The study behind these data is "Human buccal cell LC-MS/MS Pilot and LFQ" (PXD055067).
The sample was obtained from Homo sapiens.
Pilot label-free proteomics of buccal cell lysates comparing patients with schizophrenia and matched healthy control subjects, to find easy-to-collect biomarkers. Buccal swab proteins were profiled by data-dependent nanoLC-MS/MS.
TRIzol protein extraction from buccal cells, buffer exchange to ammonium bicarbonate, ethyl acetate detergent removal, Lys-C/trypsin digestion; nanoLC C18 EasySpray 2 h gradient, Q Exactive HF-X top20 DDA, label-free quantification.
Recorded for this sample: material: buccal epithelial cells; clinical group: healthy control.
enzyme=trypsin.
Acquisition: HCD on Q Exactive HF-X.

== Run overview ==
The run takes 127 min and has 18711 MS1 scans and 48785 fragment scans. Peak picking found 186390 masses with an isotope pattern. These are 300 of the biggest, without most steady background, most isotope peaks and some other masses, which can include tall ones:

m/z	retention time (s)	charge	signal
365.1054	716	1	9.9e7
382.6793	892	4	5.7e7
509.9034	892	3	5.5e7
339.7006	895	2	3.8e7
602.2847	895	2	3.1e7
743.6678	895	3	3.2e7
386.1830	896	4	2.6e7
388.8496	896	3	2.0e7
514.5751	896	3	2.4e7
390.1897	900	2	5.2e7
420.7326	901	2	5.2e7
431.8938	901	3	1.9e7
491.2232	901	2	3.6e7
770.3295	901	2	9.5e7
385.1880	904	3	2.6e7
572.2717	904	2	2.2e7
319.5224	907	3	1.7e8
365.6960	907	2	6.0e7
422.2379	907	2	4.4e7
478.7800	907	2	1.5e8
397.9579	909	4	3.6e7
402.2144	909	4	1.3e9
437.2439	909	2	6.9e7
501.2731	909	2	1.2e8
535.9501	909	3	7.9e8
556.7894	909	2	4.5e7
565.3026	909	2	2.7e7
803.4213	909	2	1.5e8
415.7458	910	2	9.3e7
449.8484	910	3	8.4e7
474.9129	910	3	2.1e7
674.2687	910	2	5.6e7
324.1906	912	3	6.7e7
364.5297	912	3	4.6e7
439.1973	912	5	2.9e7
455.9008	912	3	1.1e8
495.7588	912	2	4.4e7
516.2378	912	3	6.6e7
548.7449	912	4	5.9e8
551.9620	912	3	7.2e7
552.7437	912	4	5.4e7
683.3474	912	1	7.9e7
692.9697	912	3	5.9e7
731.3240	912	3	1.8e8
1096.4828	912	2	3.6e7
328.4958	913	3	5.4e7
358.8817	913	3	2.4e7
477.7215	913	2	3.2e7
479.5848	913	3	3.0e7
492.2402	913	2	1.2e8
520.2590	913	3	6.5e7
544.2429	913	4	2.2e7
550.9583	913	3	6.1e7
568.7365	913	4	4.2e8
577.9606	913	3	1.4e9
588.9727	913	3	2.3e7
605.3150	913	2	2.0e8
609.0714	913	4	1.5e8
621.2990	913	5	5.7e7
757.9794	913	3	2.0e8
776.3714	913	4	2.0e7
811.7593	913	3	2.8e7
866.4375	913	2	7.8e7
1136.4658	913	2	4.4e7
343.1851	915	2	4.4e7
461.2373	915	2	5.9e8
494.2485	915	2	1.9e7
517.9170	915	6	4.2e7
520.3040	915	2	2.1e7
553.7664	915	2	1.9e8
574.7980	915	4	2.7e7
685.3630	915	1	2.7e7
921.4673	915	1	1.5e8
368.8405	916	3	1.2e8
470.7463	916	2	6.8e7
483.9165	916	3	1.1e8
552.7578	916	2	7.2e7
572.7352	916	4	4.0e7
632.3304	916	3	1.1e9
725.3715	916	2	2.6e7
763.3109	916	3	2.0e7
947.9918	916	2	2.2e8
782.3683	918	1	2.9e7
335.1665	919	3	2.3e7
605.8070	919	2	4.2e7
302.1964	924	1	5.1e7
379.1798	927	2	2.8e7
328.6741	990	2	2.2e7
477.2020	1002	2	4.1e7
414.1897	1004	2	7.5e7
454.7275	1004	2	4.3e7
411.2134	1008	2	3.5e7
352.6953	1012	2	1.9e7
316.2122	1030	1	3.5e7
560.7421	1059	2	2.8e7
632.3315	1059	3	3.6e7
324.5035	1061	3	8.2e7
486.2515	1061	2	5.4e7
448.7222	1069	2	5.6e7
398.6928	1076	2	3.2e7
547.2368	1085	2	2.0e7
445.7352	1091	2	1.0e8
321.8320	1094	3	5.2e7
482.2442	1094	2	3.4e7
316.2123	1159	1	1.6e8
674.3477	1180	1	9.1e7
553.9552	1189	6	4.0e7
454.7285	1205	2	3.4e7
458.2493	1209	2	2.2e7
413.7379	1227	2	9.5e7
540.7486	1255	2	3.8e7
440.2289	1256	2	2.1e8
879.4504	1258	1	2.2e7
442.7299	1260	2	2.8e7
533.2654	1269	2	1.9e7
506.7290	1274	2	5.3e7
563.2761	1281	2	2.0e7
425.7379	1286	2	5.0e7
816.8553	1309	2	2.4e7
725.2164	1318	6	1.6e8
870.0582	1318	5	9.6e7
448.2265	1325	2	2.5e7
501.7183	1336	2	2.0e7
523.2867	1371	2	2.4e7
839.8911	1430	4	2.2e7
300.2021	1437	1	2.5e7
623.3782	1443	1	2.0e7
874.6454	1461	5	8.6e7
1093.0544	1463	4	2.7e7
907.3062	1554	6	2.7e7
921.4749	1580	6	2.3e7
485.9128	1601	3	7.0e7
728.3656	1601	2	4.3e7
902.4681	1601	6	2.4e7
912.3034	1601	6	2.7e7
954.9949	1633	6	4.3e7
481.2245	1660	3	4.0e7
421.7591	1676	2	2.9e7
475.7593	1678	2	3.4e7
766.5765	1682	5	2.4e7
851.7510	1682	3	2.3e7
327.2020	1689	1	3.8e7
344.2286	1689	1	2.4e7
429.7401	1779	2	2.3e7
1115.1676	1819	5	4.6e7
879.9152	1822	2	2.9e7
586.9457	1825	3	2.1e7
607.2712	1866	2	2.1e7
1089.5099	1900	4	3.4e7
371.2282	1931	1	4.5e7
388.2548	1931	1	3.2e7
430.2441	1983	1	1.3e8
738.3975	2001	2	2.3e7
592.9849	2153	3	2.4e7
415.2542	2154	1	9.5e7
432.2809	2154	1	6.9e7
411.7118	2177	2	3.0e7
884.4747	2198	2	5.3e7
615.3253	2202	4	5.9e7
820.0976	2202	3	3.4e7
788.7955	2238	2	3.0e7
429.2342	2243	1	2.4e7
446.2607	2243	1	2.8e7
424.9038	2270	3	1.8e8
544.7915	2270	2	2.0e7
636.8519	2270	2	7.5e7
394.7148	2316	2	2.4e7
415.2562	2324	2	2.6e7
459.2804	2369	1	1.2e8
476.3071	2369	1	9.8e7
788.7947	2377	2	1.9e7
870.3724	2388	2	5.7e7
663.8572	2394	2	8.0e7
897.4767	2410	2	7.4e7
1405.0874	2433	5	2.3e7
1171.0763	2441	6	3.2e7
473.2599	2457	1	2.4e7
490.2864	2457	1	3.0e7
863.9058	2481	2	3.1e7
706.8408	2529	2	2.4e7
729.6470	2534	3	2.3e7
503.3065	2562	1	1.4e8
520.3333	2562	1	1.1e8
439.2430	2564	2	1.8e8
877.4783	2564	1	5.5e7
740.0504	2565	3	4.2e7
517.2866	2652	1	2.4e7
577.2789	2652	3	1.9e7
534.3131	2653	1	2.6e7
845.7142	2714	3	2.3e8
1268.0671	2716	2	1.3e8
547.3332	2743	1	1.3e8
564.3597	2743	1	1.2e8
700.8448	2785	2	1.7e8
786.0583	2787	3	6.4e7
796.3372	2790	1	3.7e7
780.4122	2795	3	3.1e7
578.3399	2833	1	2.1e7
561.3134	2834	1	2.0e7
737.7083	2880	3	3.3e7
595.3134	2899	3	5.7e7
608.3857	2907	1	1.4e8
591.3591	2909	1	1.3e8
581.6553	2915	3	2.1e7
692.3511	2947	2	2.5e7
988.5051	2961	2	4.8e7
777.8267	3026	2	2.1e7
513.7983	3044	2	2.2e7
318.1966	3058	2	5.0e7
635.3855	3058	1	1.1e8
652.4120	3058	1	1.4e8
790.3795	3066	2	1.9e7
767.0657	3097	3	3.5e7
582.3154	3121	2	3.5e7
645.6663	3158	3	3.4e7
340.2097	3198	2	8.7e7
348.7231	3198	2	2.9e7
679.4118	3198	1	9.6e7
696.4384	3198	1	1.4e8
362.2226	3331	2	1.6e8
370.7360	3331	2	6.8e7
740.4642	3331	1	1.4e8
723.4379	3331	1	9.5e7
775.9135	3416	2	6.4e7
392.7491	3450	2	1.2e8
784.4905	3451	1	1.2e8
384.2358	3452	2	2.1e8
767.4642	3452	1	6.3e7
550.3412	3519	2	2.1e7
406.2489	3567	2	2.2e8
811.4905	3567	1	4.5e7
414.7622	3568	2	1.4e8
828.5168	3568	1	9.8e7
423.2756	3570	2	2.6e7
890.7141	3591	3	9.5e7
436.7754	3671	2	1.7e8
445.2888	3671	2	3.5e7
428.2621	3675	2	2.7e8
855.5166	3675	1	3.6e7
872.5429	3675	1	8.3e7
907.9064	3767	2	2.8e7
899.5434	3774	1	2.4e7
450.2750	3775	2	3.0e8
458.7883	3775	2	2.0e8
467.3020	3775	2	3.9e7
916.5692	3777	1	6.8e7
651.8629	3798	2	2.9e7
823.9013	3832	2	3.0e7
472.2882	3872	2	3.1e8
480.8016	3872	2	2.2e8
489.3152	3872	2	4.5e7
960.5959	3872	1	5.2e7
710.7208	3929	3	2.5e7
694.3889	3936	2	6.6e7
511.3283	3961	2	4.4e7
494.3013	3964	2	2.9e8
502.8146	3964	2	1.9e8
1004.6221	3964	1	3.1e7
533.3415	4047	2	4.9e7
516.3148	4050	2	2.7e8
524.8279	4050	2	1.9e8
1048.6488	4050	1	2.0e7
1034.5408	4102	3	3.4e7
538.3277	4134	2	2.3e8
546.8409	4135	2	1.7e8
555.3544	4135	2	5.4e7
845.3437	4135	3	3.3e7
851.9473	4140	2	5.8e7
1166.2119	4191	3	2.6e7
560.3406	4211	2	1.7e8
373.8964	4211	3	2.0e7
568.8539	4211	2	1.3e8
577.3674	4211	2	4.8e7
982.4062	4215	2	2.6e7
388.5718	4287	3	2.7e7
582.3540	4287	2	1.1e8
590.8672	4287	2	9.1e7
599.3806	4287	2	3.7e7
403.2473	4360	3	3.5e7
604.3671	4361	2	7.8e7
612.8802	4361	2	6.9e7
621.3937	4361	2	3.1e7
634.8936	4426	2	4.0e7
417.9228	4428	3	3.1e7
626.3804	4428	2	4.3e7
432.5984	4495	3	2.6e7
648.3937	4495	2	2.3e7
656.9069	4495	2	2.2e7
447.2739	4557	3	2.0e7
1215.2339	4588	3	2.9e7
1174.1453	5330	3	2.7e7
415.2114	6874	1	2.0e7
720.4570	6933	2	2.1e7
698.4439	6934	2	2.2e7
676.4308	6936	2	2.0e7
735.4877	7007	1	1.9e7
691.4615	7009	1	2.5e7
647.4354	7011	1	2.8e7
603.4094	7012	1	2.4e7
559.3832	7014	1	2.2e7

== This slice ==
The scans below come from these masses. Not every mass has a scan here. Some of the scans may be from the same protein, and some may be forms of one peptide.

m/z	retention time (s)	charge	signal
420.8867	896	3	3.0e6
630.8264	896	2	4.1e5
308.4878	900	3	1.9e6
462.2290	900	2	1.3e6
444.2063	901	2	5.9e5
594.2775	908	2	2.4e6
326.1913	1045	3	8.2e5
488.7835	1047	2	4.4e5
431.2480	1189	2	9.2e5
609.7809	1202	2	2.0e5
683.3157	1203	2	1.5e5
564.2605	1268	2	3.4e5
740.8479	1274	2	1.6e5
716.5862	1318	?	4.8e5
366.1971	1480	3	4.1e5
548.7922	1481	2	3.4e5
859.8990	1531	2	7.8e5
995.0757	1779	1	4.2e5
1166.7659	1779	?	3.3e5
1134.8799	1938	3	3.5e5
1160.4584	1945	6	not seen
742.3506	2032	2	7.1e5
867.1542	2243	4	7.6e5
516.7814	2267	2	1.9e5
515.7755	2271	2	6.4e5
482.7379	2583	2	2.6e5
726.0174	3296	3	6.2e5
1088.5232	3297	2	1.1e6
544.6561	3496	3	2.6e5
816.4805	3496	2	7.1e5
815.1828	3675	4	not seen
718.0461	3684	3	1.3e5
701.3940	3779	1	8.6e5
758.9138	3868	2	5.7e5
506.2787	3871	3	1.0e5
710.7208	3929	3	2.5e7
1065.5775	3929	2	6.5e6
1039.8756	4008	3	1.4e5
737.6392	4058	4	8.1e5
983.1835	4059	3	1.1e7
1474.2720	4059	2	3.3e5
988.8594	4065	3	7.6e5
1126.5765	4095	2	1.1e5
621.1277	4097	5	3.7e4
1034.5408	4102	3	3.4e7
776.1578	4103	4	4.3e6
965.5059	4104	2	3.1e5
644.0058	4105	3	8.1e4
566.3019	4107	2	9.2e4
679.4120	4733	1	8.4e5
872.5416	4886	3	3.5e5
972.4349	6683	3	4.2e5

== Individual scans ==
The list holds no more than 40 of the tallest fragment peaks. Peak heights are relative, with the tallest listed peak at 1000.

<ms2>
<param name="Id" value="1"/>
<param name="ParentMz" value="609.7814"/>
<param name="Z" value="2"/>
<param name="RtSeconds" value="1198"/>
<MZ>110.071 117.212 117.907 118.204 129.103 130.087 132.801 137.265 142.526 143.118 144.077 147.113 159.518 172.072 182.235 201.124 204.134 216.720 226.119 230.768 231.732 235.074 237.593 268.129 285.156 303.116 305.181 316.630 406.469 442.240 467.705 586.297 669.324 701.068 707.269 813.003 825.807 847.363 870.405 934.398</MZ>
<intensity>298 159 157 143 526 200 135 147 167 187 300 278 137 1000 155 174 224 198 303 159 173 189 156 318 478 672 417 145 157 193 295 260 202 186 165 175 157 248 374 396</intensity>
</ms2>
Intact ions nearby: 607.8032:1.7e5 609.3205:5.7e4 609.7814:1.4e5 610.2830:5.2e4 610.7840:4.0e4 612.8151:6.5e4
What each peak is: 147.11 [y1], 204.13 [y2], 305.18 [y3], 442.24 [y4], 586.30 [y6], 847.36 [y8], 934.40 [y9], 467.71 [y9^2], 172.07 [b2], 285.16 [b3], 129.10 [y1-H2O], 130.09 [y1-NH3], 870.41 [y9-CH4SO], 268.13 [b3-NH3], 144.08 [a2], 201.12 [internal LS], 110.07 [immonium H]
Proposed peptides:
1) NGLSNM(ox)GSHTGK [99%]
Protein: Suprabasin (SBSN, Q6UWP8)

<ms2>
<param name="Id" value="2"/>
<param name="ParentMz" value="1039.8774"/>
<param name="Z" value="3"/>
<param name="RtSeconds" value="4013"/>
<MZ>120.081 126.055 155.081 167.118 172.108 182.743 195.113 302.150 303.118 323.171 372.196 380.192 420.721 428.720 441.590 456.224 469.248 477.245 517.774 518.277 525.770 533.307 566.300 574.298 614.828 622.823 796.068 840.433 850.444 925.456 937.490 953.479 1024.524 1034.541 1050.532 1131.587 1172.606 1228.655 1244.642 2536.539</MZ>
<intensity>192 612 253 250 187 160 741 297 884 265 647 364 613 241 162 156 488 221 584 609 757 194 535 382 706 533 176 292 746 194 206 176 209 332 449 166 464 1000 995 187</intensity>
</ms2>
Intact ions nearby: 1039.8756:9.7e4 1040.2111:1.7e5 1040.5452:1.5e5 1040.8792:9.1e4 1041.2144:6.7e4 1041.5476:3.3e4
What each peak is: no ion series assigned
Proposed peptides: not identified

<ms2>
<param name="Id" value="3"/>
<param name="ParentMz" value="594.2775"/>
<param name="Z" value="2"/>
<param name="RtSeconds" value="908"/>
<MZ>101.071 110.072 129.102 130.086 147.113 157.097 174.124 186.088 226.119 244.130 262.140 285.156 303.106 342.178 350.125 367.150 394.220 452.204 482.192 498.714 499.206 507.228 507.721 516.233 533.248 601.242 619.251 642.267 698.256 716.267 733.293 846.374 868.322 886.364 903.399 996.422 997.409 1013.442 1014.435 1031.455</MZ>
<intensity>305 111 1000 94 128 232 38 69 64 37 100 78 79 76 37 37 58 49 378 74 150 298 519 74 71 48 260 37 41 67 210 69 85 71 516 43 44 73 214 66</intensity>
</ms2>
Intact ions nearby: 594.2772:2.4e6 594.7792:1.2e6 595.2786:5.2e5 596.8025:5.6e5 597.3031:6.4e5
What each peak is: 147.11 [y1], 262.14 [y2], 482.19 [y4], 619.25 [y5], 733.29 [y6], 367.15 [y6^2], 846.37 [y7], 903.40 [y8], 452.20 [y8^2], 1031.46 [y9], 516.23 [y9^2], 157.10 [b2], 285.16 [b3], 342.18 [b4], 130.09 [y1-NH3], 244.13 [y2-H2O], 601.24 [y5-H2O], 716.27 [y6-NH3], 886.36 [y8-NH3], 1013.44 [y9-H2O], 1014.44 [y9-NH3], 507.23 [y9-H2O^2], 507.72 [y9-NH3^2], 129.10 [a2], 186.09 [internal QG], 101.07 [immonium Q], 110.07 [immonium H]
Proposed peptides:
1) GVQGLNHGM(diox)DK [85%]
Protein: Suprabasin (SBSN, Q6UWP8)

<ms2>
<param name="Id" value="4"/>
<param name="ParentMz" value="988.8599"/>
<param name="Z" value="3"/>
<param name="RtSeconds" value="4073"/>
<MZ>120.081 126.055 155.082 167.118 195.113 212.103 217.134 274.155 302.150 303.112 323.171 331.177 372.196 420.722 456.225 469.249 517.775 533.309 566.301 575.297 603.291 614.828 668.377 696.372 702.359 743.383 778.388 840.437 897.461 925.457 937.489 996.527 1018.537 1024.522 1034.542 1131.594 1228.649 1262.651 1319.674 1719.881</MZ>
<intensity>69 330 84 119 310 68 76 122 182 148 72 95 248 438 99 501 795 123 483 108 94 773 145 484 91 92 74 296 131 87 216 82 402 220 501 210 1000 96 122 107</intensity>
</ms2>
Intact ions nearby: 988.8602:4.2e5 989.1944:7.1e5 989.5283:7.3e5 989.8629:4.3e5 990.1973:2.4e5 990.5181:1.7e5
What each peak is: no ion series assigned
Proposed peptides: none found

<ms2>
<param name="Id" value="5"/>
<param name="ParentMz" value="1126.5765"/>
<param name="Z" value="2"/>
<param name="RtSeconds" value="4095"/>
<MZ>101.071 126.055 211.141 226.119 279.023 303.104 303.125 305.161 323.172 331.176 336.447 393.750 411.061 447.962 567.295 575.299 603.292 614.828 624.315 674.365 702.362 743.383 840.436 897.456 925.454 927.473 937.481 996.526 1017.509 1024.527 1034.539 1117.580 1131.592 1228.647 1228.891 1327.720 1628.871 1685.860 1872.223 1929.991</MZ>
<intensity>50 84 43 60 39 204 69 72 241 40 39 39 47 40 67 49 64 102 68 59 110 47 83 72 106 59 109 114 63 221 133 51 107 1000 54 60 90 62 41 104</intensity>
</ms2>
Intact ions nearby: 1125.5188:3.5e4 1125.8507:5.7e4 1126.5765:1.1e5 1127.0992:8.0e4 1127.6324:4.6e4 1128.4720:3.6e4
What each peak is: 743.38 [y7], 840.44 [y8], 937.48 [y9], 1034.54 [y10], 1131.59 [y11], 1228.65 [y12], 614.83 [y12^2], 1327.72 [y13], 1628.87 [y16], 1685.86 [y17], 1929.99 [y19], 323.17 [b3], 567.30 [b5], 624.32 [b6], 925.45 [b9], 1024.53 [b10], 1017.51 [y10-NH3], 305.16 [b3-H2O], 897.46 [a9], 996.53 [a10], 1117.58 [precursor-H2O^2], 226.12 [internal PQ], 603.29 [internal PFGPGF], 101.07 [immonium Q]
Proposed peptides:
1) PPQPFGPGFVPPPPPPPYGPGR [90%]
Protein: Submaxillary gland androgen-regulated protein 3B (SMR3B, P02814)

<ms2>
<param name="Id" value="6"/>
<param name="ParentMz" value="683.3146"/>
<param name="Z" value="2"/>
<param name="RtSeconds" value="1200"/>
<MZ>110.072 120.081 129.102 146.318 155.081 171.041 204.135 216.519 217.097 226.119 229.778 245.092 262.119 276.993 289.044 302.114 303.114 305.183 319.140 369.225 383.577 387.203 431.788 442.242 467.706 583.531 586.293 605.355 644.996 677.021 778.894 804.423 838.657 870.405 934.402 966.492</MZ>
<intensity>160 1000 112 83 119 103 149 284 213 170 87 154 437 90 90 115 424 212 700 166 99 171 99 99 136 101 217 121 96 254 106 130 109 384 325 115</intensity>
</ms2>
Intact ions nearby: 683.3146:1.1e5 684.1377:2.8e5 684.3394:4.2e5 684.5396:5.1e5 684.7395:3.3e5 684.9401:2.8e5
Relative to scan 1, the neutral mass is about 147.07 Da heavier. The two peak together, so the shorter may have broken off the longer in the ion source. Shared peaks include that scan's y2, y3, y4, y6, y9 and y9^2. Moved by the same mass: scan 1's b2 to 319.14 (b3 here).
What each peak is: 204.14 [y2], 305.18 [y3], 442.24 [y4], 586.29 [y6], 934.40 [y9], 467.71 [y9^2], 262.12 [b2], 319.14 [b3], 129.10 [y1-H2O], 870.41 [y9-CH4SO], 245.09 [b2-NH3], 302.11 [b3-NH3], 110.07 [immonium H], 120.08 [immonium F]
Proposed peptides:
1) FNGLSNM(ox)GSHTGK [99%]
Protein: Suprabasin (SBSN, Q6UWP8)

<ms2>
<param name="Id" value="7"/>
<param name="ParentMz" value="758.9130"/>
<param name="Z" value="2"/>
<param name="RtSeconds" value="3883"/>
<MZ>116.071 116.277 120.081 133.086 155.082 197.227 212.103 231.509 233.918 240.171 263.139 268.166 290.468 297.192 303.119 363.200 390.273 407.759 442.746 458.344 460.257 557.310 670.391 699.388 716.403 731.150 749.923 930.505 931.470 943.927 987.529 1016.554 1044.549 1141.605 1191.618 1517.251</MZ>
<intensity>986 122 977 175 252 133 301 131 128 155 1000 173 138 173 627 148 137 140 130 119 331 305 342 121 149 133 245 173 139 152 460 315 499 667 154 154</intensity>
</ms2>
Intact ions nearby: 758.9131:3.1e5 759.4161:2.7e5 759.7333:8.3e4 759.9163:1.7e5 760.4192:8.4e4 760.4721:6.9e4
What each peak is: 116.07 [y1], 263.14 [y2], 670.39 [b7], 930.51 [b9], 987.53 [b10], 1141.61 [b12], 155.08 [internal GP], 212.10 [internal GPG], 268.17 [internal PGI], 363.20 [internal PPPA], 460.26 [internal PPPPA], 557.31 [internal PPPPPA], 120.08 [immonium F]
Proposed peptides:
1) IPPPPPAPYGPGIFP [90%]
Protein: Submaxillary gland androgen-regulated protein 3B (SMR3B, P02814)

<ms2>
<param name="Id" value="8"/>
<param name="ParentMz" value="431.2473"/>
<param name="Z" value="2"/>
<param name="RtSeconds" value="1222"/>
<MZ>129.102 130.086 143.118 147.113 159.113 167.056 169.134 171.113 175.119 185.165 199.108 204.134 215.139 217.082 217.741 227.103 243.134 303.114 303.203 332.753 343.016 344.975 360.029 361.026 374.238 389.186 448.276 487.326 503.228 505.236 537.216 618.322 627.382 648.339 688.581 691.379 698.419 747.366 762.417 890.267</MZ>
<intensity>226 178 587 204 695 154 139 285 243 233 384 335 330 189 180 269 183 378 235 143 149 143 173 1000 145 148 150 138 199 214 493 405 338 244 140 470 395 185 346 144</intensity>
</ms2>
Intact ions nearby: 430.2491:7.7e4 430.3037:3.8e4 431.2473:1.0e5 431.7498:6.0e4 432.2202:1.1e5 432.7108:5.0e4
What each peak is: 147.11 [y1], 204.13 [y2], 303.20 [y3], 374.24 [y4], 487.33 [y5], 691.38 [y7], 762.42 [y8], 171.11 [b2], 129.10 [y1-H2O], 130.09 [y1-NH3], 627.38 [y7-CH4SO], 698.42 [y8-CH4SO], 143.12 [a2], 389.19 [internal AGM(ox)L]
Proposed peptides:
1) VAGM(ox)LAVGK [99%]
Protein: Protein-glutamine gamma-glutamyltransferase E (TGM3, Q08188)

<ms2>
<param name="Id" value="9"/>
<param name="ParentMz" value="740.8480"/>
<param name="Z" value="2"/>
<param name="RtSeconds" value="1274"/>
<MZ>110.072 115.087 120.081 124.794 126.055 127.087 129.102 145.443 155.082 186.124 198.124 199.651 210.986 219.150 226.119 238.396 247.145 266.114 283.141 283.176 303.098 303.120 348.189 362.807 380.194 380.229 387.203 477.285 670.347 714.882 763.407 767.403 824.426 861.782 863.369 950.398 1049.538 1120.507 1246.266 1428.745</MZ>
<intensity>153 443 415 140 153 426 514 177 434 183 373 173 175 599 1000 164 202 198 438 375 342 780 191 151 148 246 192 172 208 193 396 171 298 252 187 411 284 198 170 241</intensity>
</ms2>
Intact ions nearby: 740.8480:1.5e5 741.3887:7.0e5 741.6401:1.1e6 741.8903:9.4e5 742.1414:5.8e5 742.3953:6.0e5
What each peak is: 863.37 [y8], 950.40 [y9], 1120.51 [y11], 247.15 [b2], 129.10 [y1-H2O], 186.12 [y2-H2O], 219.15 [a2], 110.07 [immonium H], 120.08 [immonium F]
Proposed peptides:
1) VFNGLSNM(diox)GSHTGK [40%]
Protein: Suprabasin (SBSN, Q6UWP8), if the peptide is right

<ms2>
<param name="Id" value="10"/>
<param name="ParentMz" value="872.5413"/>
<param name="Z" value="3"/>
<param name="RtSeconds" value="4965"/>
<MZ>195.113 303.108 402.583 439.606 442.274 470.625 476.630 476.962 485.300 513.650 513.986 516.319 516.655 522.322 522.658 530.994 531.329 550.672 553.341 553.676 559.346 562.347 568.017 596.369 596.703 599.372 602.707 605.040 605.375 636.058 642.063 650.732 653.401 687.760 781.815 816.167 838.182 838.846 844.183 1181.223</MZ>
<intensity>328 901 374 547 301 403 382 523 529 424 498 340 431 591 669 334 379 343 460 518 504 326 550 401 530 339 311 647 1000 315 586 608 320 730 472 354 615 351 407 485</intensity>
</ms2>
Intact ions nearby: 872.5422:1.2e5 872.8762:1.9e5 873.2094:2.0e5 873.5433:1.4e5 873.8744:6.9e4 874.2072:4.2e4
What each peak is: no ion series assigned
Proposed peptides: no peptide assigned

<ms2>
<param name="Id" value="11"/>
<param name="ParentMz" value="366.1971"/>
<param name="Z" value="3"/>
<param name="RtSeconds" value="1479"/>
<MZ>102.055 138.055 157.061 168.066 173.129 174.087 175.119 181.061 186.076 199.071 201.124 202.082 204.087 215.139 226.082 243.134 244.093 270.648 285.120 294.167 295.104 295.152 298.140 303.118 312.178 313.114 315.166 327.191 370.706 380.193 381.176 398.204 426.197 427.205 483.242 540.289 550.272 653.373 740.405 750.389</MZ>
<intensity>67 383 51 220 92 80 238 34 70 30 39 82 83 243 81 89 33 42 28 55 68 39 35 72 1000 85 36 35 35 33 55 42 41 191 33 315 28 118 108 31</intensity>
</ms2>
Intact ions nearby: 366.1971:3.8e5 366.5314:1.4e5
What each peak is: 175.12 [y1], 312.18 [y2], 427.21 [y3], 540.29 [y4], 270.65 [y4^2], 653.37 [y5], 327.19 [y5^2], 740.41 [y6], 370.71 [y6^2], 243.13 [b2], 294.17 [y2-H2O], 295.15 [y2-NH3], 483.24 [y8-H2O^2], 426.20 [b4-H2O], 215.14 [a2], 173.13 [internal SL-CO], 174.09 [internal NS-CO], 201.12 [internal SL], 202.08 [internal NS], 226.08 [internal EN-H2O], 244.09 [internal EN], 315.17 [internal NSL], 102.06 [immonium E]
Proposed peptides:
1) LENSLLDHR [99%]
Protein: Carbonic anhydrase 6 (CA6, P23280)

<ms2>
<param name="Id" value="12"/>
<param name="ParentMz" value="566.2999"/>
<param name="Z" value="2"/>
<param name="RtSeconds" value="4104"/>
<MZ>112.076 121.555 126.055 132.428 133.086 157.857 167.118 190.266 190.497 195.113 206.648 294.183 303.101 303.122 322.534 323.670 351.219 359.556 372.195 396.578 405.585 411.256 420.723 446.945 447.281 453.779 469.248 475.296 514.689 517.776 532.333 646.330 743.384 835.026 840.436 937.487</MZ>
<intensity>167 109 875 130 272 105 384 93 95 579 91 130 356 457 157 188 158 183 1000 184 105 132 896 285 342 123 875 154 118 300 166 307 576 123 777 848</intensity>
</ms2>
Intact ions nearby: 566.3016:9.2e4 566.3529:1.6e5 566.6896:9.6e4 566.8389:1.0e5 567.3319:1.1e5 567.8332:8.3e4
Compared with scan 5, the neutral mass is about 1120.55 Da lighter. Shared peaks include that scan's y7, y8 and y9.
What each peak is: 646.33 [y6], 323.67 [y6^2], 743.38 [y7], 372.20 [y7^2], 840.44 [y8], 420.72 [y8^2], 937.49 [y9], 469.25 [y9^2], 517.78 [y10^2], 195.11 [b2], 167.12 [a2]
Proposed peptides:
1) PPPPPPYGPGR [99%]
Protein: Submaxillary gland androgen-regulated protein 3B (SMR3B, P02814)

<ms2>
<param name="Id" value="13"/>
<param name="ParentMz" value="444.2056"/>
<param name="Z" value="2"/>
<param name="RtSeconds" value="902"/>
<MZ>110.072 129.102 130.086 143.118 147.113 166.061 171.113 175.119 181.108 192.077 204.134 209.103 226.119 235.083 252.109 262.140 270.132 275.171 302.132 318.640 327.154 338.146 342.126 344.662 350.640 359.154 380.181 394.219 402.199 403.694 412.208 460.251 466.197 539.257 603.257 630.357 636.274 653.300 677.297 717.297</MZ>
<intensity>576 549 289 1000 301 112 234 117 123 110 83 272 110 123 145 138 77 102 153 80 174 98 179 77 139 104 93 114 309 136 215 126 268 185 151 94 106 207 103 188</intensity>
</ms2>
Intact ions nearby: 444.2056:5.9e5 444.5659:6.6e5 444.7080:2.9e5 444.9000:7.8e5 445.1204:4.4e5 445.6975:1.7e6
Compared with scan 3, this peptide measures about 300.14 Da lighter. Shared peaks include scan 3's y1 and y2. Moved by the same mass, divided by the ion's charge: that scan's y8 to 603.26 (y5 here), y8^2 to 302.13 (y5^2 here).
What each peak is: 147.11 [y1], 262.14 [y2], 466.20 [y4], 603.26 [y5], 302.13 [y5^2], 717.30 [y6], 359.15 [y6^2], 171.11 [b2], 129.10 [y1-H2O], 130.09 [y1-NH3], 402.20 [y4-CH4SO], 539.26 [y5-CH4SO], 270.13 [y5-CH4SO^2], 653.30 [y6-CH4SO], 327.15 [y6-CH4SO^2], 350.64 [y6-NH3^2], 677.30 [b7-CH4SO], 143.12 [a2], 412.21 [precursor-CH4SO^2], 252.11 [internal NH], 342.13 [internal HGM(ox)], 110.07 [immonium H]
Proposed peptides:
1) GLNHGM(ox)DK [99%]
Protein: Suprabasin (SBSN, Q6UWP8)

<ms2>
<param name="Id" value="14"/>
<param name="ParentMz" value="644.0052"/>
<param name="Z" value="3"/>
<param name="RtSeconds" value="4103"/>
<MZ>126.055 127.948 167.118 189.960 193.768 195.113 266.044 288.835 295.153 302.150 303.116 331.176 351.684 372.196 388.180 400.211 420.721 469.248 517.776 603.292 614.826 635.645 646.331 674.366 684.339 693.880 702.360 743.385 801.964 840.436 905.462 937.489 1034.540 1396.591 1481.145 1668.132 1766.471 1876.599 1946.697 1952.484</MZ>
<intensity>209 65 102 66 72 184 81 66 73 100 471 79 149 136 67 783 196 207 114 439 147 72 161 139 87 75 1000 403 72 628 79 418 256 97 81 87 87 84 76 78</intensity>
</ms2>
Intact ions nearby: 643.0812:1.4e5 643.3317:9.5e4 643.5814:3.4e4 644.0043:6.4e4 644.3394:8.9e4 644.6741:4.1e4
Relative to scan 5, the neutral mass is about 322.14 Da lighter. Shared peaks include that scan's y7, y8, y9, y10 and y12^2.
What each peak is: 646.33 [y6], 743.39 [y7], 372.20 [y7^2], 840.44 [y8], 420.72 [y8^2], 937.49 [y9], 469.25 [y9^2], 1034.54 [y10], 517.78 [y10^2], 614.83 [y12^2], 302.15 [b3], 603.29 [b6], 702.36 [b7], 674.37 [a7], 167.12 [internal PP-CO], 195.11 [internal PP]
Proposed peptides:
1) PFGPGFVPPPPPPPYGPGR [90%]
Protein: Submaxillary gland androgen-regulated protein 3B (SMR3B, P02814)

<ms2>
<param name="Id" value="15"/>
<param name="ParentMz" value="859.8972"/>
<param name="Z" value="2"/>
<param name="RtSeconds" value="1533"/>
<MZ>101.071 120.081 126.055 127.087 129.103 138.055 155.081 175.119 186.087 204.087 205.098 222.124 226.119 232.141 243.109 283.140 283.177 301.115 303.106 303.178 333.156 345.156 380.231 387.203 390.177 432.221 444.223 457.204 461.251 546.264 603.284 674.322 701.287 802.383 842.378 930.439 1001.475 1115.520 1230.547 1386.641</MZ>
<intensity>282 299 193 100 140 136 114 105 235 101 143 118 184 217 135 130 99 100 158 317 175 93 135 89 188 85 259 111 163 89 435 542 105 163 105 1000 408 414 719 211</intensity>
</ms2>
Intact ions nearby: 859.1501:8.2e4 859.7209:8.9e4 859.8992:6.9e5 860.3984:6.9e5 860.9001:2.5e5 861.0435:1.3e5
What each peak is: 175.12 [y1], 232.14 [y2], 303.18 [y3], 432.22 [y4], 546.26 [y5], 603.28 [y6], 674.32 [y7], 802.38 [y8], 930.44 [y10], 1001.48 [y11], 1115.52 [y12], 1230.55 [y13], 1386.64 [y15], 205.10 [b2], 333.16 [b3], 390.18 [b4], 701.29 [b7-NH3], 842.38 [b9-H2O], 186.09 [internal GQ], 243.11 [internal GQG], 301.12 [internal DNA], 101.07 [immonium Q], 120.08 [immonium F]
Proposed peptides:
1) FGQGVDNAAGQAGNEAGR [99%]
Protein: Suprabasin (SBSN, Q6UWP8)

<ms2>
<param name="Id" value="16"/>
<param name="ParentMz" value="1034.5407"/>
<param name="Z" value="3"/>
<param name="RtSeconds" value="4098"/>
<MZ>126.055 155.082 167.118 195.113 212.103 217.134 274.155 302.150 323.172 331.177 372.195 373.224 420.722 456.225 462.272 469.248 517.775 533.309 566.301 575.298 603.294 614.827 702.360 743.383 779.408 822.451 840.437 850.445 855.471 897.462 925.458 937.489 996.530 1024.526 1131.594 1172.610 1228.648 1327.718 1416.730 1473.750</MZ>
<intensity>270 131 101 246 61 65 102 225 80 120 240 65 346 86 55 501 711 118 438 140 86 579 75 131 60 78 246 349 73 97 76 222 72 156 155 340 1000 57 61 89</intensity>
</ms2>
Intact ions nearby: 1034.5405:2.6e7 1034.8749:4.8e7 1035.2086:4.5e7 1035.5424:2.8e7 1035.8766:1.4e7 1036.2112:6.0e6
Compared with scan 5, this peptide measures about 849.46 Da heavier. Recurring here: that scan's y7, y8, y9, y11, y12, y12^2 and y13. Moved by the same mass: that scan's b3 to 1172.61 (b12 here), b5 to 1416.73 (b14 here), b6 to 1473.75 (b15 here).
What each peak is: 743.38 [y7], 372.20 [y7^2], 840.44 [y8], 420.72 [y8^2], 937.49 [y9], 469.25 [y9^2], 517.78 [y10^2], 1131.59 [y11], 566.30 [y11^2], 1228.65 [y12], 614.83 [y12^2], 1327.72 [y13], 155.08 [b2], 779.41 [b8], 850.45 [b9], 1172.61 [b12], 1416.73 [b14], 1473.75 [b15], 822.45 [a9], 167.12 [internal PP-CO], 195.11 [internal PP], 212.10 [internal GPG], 302.15 [internal PFG], 323.17 [internal PPQ], 456.23 [internal PFGPG], 462.27 [internal PPGPL], 533.31 [internal PPGPLA], 603.29 [internal PFGPGF]
Proposed peptides:
1) GPYPPGPLAPPQPFGPGFVPPPPPPPYGPGR [90%]
Protein: Submaxillary gland androgen-regulated protein 3B (SMR3B, P02814)

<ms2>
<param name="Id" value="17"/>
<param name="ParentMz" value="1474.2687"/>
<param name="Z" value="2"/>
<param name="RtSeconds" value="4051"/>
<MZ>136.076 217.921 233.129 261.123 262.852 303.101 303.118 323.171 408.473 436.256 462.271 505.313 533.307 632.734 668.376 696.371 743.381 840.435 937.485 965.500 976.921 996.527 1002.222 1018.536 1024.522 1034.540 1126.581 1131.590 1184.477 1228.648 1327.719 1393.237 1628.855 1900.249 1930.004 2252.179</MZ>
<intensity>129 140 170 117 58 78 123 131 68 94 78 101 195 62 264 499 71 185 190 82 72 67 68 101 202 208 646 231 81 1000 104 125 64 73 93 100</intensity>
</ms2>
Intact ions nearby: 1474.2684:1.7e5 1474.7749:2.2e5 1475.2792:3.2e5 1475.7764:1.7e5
Against scan 16, this peptide measures about 154.08 Da lighter. The peaks in common include that scan's y7, y8, y9, y11, y12 and y13. Shifted by that mass: scan 16's b9 to 696.37 (b7 here), b12 to 1018.54 (b10 here).
What each peak is: 743.38 [y7], 840.44 [y8], 937.49 [y9], 1034.54 [y10], 1131.59 [y11], 1228.65 [y12], 1327.72 [y13], 1628.86 [y16], 1930.00 [y19], 965.50 [y19^2], 2252.18 [y22], 1126.58 [y22^2], 261.12 [b2], 696.37 [b7], 1018.54 [b10], 233.13 [a2], 668.38 [a7], 323.17 [internal PPQ], 436.26 [internal PGPLA], 462.27 [internal PPGPL], 533.31 [internal PPGPLA], 136.08 [immonium Y]
Proposed peptides:
1) YPPGPLAPPQPFGPGFVPPPPPPPYGPGR [90%]
Protein: Submaxillary gland androgen-regulated protein 3B (SMR3B, P02814)

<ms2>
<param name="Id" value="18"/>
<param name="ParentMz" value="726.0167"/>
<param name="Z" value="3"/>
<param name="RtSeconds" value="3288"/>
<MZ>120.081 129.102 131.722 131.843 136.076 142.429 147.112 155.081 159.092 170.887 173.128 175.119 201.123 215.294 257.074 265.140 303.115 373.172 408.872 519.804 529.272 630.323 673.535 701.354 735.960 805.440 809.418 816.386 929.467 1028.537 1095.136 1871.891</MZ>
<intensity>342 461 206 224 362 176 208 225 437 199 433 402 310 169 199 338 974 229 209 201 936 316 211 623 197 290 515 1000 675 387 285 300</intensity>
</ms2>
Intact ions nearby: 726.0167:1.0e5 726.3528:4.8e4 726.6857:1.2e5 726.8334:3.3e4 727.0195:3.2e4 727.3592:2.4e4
What each peak is: 175.12 [y1], 529.27 [y4], 265.14 [y4^2], 630.32 [y5], 701.35 [y6], 816.39 [y7], 929.47 [y8], 1028.54 [y9], 373.17 [b4], 155.08 [internal GP], 136.08 [immonium Y], 159.09 [immonium W]
Proposed peptides:
1) SDLGPSYGGWQVLDATPQER [90%]
Protein: Protein-glutamine gamma-glutamyltransferase E (TGM3, Q08188)

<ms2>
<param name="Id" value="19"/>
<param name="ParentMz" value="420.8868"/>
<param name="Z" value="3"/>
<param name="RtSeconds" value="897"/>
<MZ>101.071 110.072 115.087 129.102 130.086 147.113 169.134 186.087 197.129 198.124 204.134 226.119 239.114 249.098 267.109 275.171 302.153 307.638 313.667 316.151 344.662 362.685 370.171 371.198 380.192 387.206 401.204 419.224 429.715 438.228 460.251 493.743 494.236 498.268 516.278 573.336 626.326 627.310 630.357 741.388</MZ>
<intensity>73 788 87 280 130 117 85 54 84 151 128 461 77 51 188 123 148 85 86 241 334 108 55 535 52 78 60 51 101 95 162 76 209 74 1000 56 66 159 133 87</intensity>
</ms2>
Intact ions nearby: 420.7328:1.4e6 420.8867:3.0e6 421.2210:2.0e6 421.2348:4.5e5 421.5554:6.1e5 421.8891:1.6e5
What each peak is: 147.11 [y1], 204.13 [y2], 275.17 [y3], 460.25 [y5], 573.34 [y6], 630.36 [y7], 267.11 [b2], 380.19 [b3], 494.24 [b4], 316.15 [b5^2], 344.66 [b6^2], 401.20 [b7^2], 429.72 [b8^2], 493.74 [b9^2], 129.10 [y1-H2O], 130.09 [y1-NH3], 249.10 [b2-H2O], 307.64 [b5-NH3^2], 239.11 [a2], 186.09 [internal GQ], 101.07 [immonium Q], 110.07 [immonium H]
Proposed peptides:
1) HEINHGIGQAGK [99%]
Protein: Suprabasin (SBSN, Q6UWP8)

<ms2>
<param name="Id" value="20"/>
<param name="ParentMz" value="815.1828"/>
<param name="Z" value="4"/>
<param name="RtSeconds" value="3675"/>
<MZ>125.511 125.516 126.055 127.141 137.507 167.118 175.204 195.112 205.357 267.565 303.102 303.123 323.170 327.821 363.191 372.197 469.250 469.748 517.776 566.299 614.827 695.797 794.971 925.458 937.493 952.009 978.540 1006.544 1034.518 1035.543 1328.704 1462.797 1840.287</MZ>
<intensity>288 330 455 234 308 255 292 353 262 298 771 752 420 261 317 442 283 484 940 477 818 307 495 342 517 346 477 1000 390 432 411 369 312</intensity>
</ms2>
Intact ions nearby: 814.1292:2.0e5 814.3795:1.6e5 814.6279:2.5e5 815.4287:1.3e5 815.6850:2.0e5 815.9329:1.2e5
Relative to scan 16, this peptide measures about 156.10 Da heavier. Recurring here: scan 16's y7^2, y9, y9^2, y10^2, y11^2 and y12^2. Shifted by that mass: that scan's b9 to 1006.54 (b10 here), b12 to 1328.70 (b13 here).
What each peak is: 372.20 [y7^2], 937.49 [y9], 469.25 [y9^2], 517.78 [y10^2], 566.30 [y11^2], 614.83 [y12^2], 363.19 [b7^2], 1006.54 [b10], 1328.70 [b13], 323.17 [internal PPQ]
Proposed peptides:
1) RGPYPPGPLAPPQPFGPGFVPPPPPPPYGPGR [90%]
Protein: Submaxillary gland androgen-regulated protein 3B (SMR3B, P02814)

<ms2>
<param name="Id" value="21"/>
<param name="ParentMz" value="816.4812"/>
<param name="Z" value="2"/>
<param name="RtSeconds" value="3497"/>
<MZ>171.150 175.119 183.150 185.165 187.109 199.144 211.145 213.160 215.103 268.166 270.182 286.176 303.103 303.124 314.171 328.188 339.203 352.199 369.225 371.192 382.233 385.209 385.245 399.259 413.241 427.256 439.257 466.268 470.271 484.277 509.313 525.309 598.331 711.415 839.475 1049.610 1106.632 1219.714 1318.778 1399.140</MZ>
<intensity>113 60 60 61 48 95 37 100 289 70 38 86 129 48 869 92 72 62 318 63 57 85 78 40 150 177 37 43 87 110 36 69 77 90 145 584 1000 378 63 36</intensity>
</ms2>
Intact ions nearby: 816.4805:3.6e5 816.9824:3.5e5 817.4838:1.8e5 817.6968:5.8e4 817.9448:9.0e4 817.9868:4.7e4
What each peak is: 175.12 [y1], 369.23 [y3], 470.27 [y4], 598.33 [y5], 711.42 [y6], 839.48 [y7], 1049.61 [y9], 525.31 [y9^2], 1106.63 [y10], 1219.71 [y11], 1318.78 [y12], 215.10 [b2], 314.17 [b3], 413.24 [b4], 352.20 [y3-NH3], 187.11 [a2], 286.18 [a3], 385.25 [a4], 171.15 [internal VV-CO], 183.15 [internal PI-CO], 185.17 [internal VL-CO], 199.14 [internal VV], 211.15 [internal PI], 213.16 [internal VL], 268.17 [internal LGP], 270.18 [internal VLG], 339.20 [internal PIQ], 427.26 [internal DVVL]
Proposed peptides:
1) VDVVLGPIQLQTPPR [99%]
Protein: Scavenger receptor cysteine-rich domain-containing protein DMBT1 (DMBT1, Q9UGM3)

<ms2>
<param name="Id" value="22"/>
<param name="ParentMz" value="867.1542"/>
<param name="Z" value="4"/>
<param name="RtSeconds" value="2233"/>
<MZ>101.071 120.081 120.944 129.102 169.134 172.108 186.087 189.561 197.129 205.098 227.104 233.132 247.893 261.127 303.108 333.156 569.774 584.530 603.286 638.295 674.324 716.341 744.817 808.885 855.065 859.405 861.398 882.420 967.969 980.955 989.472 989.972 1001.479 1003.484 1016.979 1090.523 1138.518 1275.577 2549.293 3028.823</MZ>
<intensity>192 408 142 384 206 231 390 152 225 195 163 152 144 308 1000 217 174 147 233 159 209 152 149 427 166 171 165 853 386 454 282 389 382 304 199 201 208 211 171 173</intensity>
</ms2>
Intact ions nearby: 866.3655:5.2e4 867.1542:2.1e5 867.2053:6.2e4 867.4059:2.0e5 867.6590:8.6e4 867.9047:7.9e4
What each peak is: 603.29 [y6], 674.32 [y7], 859.41 [y9], 1001.48 [y11], 1138.52 [y12], 569.77 [y12^2], 1275.58 [y13], 638.30 [y13^2], 716.34 [y15^2], 808.89 [y17^2], 882.42 [y18^2], 205.10 [b2], 333.16 [b3], 101.07 [immonium Q], 120.08 [immonium F]
Proposed peptides:
1) FGQGVDNAAGQAGN(deam)EAGRFGQGVHHAAGQAGNEAGR isolated at M+1 [35%]
2) FGQGVDN(deam)AAGQAGNEAGRFGQGVHHAAGQAGNEAGR isolated at M+1 [35%]
3) FGQGVDNAAGQ(deam)AGNEAGRFGQGVHHAAGQAGNEAGR isolated at M+1 [10%]
4) FGQGVDNAAGQAGNEAGRFGQGVHHAAGQAGNEAGR isolated at M+2 [10%]
Protein: Suprabasin (SBSN, Q6UWP8)

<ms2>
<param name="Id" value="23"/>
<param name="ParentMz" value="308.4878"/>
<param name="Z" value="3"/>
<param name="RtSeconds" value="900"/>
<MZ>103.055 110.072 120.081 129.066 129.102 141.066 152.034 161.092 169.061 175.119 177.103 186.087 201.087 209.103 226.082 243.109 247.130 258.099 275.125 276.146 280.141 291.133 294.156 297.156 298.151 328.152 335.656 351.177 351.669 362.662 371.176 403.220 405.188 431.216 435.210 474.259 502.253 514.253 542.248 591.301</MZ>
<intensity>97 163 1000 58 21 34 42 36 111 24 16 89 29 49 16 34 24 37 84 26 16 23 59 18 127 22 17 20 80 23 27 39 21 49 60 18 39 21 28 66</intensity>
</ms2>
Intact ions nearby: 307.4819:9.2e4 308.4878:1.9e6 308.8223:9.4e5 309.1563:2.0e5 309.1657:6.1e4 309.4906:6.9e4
What each peak is: 161.09 [y2], 298.15 [y3], 435.21 [y4], 591.30 [y6], 280.14 [y3-H2O], 351.67 [y7-NH3^2], 177.10 [a2], 186.09 [internal GQ], 209.10 [internal HA], 243.11 [internal GQG], 247.13 [internal HH-CO], 275.13 [internal HH], 294.16 [internal GVH], 431.22 [internal GVHH], 110.07 [immonium H], 120.08 [immonium F]
Proposed peptides:
1) FGQGVHHAA [95%]
Protein: Suprabasin (SBSN, Q6UWP8)

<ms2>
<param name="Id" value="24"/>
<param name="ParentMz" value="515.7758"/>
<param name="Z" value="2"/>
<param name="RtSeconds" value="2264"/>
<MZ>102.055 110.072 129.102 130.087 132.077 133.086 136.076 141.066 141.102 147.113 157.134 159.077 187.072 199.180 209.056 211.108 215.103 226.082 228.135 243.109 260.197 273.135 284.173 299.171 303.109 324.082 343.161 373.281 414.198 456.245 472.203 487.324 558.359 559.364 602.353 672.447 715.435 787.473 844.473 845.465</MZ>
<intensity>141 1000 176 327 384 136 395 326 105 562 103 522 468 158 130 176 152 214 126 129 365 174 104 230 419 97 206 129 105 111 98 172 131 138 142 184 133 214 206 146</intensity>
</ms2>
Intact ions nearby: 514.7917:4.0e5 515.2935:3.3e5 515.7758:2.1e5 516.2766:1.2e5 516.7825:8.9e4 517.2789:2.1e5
What each peak is: 147.11 [y1], 260.20 [y2], 373.28 [y3], 487.32 [y4], 602.35 [y5], 715.44 [y6], 844.47 [y7], 187.07 [b2], 129.10 [y1-H2O], 130.09 [y1-NH3], 159.08 [a2], 343.16 [internal LDN], 456.25 [internal LDNL], 472.20 [internal ELDN], 102.06 [immonium E]
Proposed peptides:
1) GEELDNLIK [99%]
Protein: Sciellin (SCEL, O95171)

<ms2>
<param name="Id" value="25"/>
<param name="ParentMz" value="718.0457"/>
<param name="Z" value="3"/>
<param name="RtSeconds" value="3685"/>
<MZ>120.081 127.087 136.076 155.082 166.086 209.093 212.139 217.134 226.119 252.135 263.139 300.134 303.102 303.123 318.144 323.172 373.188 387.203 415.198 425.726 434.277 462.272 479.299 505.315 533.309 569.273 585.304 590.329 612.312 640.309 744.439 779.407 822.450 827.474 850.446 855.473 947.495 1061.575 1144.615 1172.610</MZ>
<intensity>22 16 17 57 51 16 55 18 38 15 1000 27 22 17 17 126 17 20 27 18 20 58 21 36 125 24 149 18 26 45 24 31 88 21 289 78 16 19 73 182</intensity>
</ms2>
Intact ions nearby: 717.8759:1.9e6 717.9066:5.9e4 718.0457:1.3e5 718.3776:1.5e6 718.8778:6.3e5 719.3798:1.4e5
What each peak is: 415.20 [y4], 850.45 [y8], 155.08 [y2-H2O]
Proposed peptides:
1) VERPEAGPLQPQPPQIQNGP [60%]
Protein: SPATS2-like protein (SPATS2L, Q9NUQ6), if the peptide is right

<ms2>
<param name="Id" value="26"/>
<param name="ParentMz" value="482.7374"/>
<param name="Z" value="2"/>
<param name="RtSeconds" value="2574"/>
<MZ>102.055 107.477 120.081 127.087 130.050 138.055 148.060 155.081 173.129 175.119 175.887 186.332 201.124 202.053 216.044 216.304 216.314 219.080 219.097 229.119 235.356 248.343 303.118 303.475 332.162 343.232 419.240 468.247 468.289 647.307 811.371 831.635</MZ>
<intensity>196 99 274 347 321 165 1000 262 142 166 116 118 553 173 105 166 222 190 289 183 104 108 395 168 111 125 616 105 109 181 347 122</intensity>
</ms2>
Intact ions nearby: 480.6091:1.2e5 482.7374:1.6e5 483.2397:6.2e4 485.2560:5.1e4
What each peak is: 148.06 [y1], 219.10 [y2], 219.08 [b2], 332.16 [b3], 647.31 [b6], 130.05 [y1-H2O], 155.08 [b2-CH4SO], 102.06 [immonium E]
Proposed peptides:
1) AM(ox)LSIDVAE [99%]
Protein: Protein-glutamine gamma-glutamyltransferase E (TGM3, Q08188)

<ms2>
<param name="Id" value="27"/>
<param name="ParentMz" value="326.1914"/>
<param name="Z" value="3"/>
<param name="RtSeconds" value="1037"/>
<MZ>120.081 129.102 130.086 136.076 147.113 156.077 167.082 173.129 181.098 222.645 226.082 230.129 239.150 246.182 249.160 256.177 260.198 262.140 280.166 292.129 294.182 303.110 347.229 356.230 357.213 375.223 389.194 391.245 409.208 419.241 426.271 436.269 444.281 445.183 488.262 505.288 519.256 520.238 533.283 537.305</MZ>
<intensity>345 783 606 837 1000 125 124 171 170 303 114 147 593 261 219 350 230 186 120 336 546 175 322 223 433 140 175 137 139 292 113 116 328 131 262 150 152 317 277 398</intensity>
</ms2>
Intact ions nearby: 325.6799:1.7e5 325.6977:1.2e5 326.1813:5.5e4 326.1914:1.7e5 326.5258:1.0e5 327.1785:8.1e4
What each peak is: 147.11 [y1], 260.20 [y2], 347.23 [y3], 444.28 [y4], 222.65 [y4^2], 256.18 [b2], 419.24 [b3], 533.28 [b4], 129.10 [y1-H2O], 130.09 [y1-NH3], 426.27 [y4-H2O], 239.15 [b2-NH3], 120.08 [b2-NH3^2], 391.25 [a3], 505.29 [a4], 136.08 [immonium Y]
Proposed peptides:
1) VRYNPSLK [99%]
Protein: Carbonic anhydrase 6 (CA6, P23280)

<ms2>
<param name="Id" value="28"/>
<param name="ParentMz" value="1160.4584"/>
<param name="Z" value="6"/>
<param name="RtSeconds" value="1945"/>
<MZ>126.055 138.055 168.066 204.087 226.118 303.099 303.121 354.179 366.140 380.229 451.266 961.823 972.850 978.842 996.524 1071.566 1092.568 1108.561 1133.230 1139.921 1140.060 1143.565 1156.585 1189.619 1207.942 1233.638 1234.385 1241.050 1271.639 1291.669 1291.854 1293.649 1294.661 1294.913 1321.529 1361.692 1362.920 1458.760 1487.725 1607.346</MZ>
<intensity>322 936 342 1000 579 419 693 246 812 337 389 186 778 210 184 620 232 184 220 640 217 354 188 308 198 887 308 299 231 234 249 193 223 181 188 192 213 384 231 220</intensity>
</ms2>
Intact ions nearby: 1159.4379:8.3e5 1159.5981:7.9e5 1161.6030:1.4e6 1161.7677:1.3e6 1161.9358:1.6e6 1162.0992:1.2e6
What each peak is: no ion series assigned
Proposed peptides: none found

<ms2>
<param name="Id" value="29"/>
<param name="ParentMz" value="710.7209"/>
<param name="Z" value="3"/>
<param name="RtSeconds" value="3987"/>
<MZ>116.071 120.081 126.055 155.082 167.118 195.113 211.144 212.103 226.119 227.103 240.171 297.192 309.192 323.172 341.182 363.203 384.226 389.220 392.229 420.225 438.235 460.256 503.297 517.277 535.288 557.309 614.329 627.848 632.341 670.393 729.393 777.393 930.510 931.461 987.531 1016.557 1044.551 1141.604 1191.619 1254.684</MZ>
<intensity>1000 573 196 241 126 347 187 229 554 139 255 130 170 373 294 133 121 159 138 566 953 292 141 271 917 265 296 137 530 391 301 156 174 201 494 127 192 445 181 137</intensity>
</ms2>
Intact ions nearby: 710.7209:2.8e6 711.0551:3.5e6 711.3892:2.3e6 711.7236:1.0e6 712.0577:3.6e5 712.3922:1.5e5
Compared with scan 7, the neutral mass is about 613.33 Da heavier. The peaks in common include scan 7's b7, b9, b10, b12 and y1.
What each peak is: 116.07 [y1], 341.18 [y3], 438.24 [y4], 535.29 [y5], 632.34 [y6], 729.39 [y7], 211.14 [b2], 670.39 [b7], 930.51 [b9], 987.53 [b10], 1141.60 [b12], 1254.68 [b13], 226.12 [y2-H2O], 227.10 [y2-NH3], 323.17 [y3-H2O], 420.23 [y4-H2O], 155.08 [internal GP], 167.12 [internal PP-CO], 195.11 [internal PP], 212.10 [internal GPG], 363.20 [internal PPPA], 389.22 [internal PPPP], 460.26 [internal PPPPA], 517.28 [internal PPPPQ], 557.31 [internal PPPPPA], 614.33 [internal PPPPPQ], 120.08 [immonium F]
Proposed peptides:
1) IPPPPPAPYGPGIFPPPPPQP [99%]
Protein: Submaxillary gland androgen-regulated protein 3B (SMR3B, P02814)

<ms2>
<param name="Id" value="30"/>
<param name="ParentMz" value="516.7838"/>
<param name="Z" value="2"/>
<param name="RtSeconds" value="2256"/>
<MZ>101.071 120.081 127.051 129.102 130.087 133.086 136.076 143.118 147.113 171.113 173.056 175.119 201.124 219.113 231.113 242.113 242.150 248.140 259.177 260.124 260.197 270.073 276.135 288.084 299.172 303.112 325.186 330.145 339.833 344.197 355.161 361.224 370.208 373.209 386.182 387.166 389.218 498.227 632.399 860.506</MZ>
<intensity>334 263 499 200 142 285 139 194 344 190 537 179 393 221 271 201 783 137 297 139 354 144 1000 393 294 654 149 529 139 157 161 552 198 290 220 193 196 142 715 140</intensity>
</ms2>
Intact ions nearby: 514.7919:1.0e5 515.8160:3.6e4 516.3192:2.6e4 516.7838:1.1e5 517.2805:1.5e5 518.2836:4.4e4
What each peak is: 147.11 [y1], 260.20 [y2], 632.40 [y6], 860.51 [y8], 173.06 [b2], 288.08 [b3], 129.10 [y1-H2O], 130.09 [y1-NH3], 270.07 [b3-H2O], 242.11 [internal STA-H2O], 260.12 [internal STA], 373.21 [internal LSTA]
Proposed peptides:
1) GDDLSTAILK [85%]
Protein: Transitional endoplasmic reticulum ATPase (VCP, P55072)

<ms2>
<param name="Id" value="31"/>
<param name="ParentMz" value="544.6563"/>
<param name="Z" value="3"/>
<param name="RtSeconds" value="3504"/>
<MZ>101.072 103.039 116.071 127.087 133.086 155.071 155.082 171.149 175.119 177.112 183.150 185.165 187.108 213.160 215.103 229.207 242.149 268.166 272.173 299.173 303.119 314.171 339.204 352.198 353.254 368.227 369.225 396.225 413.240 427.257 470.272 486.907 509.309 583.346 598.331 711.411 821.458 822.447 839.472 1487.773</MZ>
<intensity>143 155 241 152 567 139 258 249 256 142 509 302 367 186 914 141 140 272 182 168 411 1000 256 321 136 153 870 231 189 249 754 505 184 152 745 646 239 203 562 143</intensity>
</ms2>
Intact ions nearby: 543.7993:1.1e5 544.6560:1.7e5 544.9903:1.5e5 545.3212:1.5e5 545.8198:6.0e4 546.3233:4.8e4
The same neutral mass as scan 21, at another charge and at about the same time. Recurring here: scan 21's b3, b4, y1, y3, y4, y5, y6 and y7.
What each peak is: 175.12 [y1], 272.17 [y2], 369.23 [y3], 470.27 [y4], 598.33 [y5], 711.41 [y6], 839.47 [y7], 215.10 [b2], 314.17 [b3], 413.24 [b4], 583.35 [b6], 352.20 [y3-NH3], 821.46 [y7-H2O], 822.45 [y7-NH3], 187.11 [a2], 127.09 [internal GP-CO], 155.08 [internal GP], 185.17 [internal VL-CO], 213.16 [internal VL], 242.15 [internal IQ], 268.17 [internal LGP], 339.20 [internal PIQ], 396.23 [internal GPIQ], 427.26 [internal DVVL], 101.07 [immonium Q]
Proposed peptides:
1) VDVVLGPIQLQTPPR [99%]
Protein: Scavenger receptor cysteine-rich domain-containing protein DMBT1 (DMBT1, Q9UGM3)

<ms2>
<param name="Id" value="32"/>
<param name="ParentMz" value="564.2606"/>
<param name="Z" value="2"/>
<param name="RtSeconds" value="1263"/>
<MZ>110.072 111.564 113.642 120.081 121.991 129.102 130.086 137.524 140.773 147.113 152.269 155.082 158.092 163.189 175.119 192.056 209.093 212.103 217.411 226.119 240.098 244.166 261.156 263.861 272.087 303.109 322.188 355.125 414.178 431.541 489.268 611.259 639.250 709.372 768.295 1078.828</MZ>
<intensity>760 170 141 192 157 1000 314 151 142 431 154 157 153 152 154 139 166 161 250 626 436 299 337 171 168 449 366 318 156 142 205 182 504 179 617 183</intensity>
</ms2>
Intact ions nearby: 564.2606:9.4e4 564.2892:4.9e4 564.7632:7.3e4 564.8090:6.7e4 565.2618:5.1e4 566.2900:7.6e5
What each peak is: 147.11 [y1], 261.16 [y2], 489.27 [y4], 240.10 [b2], 355.13 [b3], 639.25 [b5], 768.30 [b6], 129.10 [y1-H2O], 130.09 [y1-NH3], 212.10 [a2], 611.26 [a5], 414.18 [internal FHE], 110.07 [immonium H], 120.08 [immonium F]
Proposed peptides:
1) (pyro)-QQDFHEVNK [99%]
Protein: Sciellin (SCEL, O95171)

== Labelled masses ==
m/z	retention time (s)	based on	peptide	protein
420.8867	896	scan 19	HEINHGIGQAGK	SBSN
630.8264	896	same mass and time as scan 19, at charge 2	HEINHGIGQAGK	SBSN
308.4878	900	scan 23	FGQGVHHAA	SBSN
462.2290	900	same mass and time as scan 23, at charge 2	FGQGVHHAA	SBSN
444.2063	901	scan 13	GLNHGM(ox)DK	SBSN
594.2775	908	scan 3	GVQGLNHGM(diox)DK	SBSN
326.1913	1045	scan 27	VRYNPSLK	CA6
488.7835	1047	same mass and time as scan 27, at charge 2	VRYNPSLK	CA6
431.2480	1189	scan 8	VAGM(ox)LAVGK	TGM3
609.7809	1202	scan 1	NGLSNM(ox)GSHTGK	SBSN
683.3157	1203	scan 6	FNGLSNM(ox)GSHTGK	SBSN
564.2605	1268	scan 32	(pyro)-QQDFHEVNK	SCEL
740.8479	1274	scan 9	VFNGLSNM(diox)GSHTGK (only a guess)	SBSN, if the peptide is right
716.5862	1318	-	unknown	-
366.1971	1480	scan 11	LENSLLDHR	CA6
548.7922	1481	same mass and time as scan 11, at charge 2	LENSLLDHR	CA6
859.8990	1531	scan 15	FGQGVDNAAGQAGNEAGR	SBSN
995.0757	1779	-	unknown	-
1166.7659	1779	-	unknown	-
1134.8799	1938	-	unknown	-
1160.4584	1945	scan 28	unknown	-
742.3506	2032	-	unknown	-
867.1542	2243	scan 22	FGQGVDNAAGQAGN(deam)EAGRFGQGVHHAAGQAGNEAGR isolated at M+1 (uncertain)	SBSN
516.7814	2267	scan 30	GDDLSTAILK	VCP
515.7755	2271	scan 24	GEELDNLIK	SCEL
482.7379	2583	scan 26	AM(ox)LSIDVAE	TGM3
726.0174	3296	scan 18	SDLGPSYGGWQVLDATPQER	TGM3
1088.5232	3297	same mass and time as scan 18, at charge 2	SDLGPSYGGWQVLDATPQER	TGM3
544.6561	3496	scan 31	VDVVLGPIQLQTPPR	DMBT1
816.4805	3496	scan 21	VDVVLGPIQLQTPPR	DMBT1
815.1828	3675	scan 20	RGPYPPGPLAPPQPFGPGFVPPPPPPPYGPGR	SMR3B
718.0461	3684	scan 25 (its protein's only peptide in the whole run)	VERPEAGPLQPQPPQIQNGP (uncertain)	SPATS2L, if the peptide is right (rests on one peptide)
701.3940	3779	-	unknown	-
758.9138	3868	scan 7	IPPPPPAPYGPGIFP	SMR3B
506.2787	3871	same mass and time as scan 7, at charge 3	IPPPPPAPYGPGIFP	SMR3B
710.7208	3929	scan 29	IPPPPPAPYGPGIFPPPPPQP	SMR3B
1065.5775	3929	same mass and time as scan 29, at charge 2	IPPPPPAPYGPGIFPPPPPQP	SMR3B
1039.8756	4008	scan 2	unknown	-
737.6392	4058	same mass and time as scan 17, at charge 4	YPPGPLAPPQPFGPGFVPPPPPPPYGPGR	SMR3B
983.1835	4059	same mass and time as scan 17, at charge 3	YPPGPLAPPQPFGPGFVPPPPPPPYGPGR	SMR3B
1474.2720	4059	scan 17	YPPGPLAPPQPFGPGFVPPPPPPPYGPGR	SMR3B
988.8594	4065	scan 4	unknown	-
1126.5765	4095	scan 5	PPQPFGPGFVPPPPPPPYGPGR	SMR3B
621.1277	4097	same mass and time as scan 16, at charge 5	GPYPPGPLAPPQPFGPGFVPPPPPPPYGPGR	SMR3B
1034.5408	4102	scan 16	GPYPPGPLAPPQPFGPGFVPPPPPPPYGPGR	SMR3B
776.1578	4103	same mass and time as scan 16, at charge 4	GPYPPGPLAPPQPFGPGFVPPPPPPPYGPGR	SMR3B
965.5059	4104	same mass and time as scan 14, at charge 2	PFGPGFVPPPPPPPYGPGR	SMR3B
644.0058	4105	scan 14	PFGPGFVPPPPPPPYGPGR	SMR3B
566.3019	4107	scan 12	PPPPPPYGPGR	SMR3B
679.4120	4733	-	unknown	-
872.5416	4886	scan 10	unknown	-
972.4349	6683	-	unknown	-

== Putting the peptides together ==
- Scans 1, 3, 6, 13, 15, 19, 22 and 23: 8 peptides of Suprabasin (SBSN, Q6UWP8). These scans cover residues 69-81, 86-96, 99-110 and 152-187 of its 590 residues. Scan 9 may belong here too.
- Scans 5, 7, 12, 14, 16, 17, 20 and 29: 8 peptides of Submaxillary gland androgen-regulated protein 3B (SMR3B, P02814). These scans cover residues 27-79 of its 79 residues.
- Scans 8, 18 and 26: 3 peptides of Protein-glutamine gamma-glutamyltransferase E (TGM3, Q08188). These scans cover residues 341-360, 489-497 and 685-693 of its 693 residues.
- Scans 11 and 27: 2 peptides of Carbonic anhydrase 6 (CA6, P23280). These scans cover residues 57-64 and 247-255 of its 308 residues.
- Scans 24 and 32: 2 peptides of Sciellin (SCEL, O95171). These scans cover residues 27-35 and 251-259 of its 688 residues.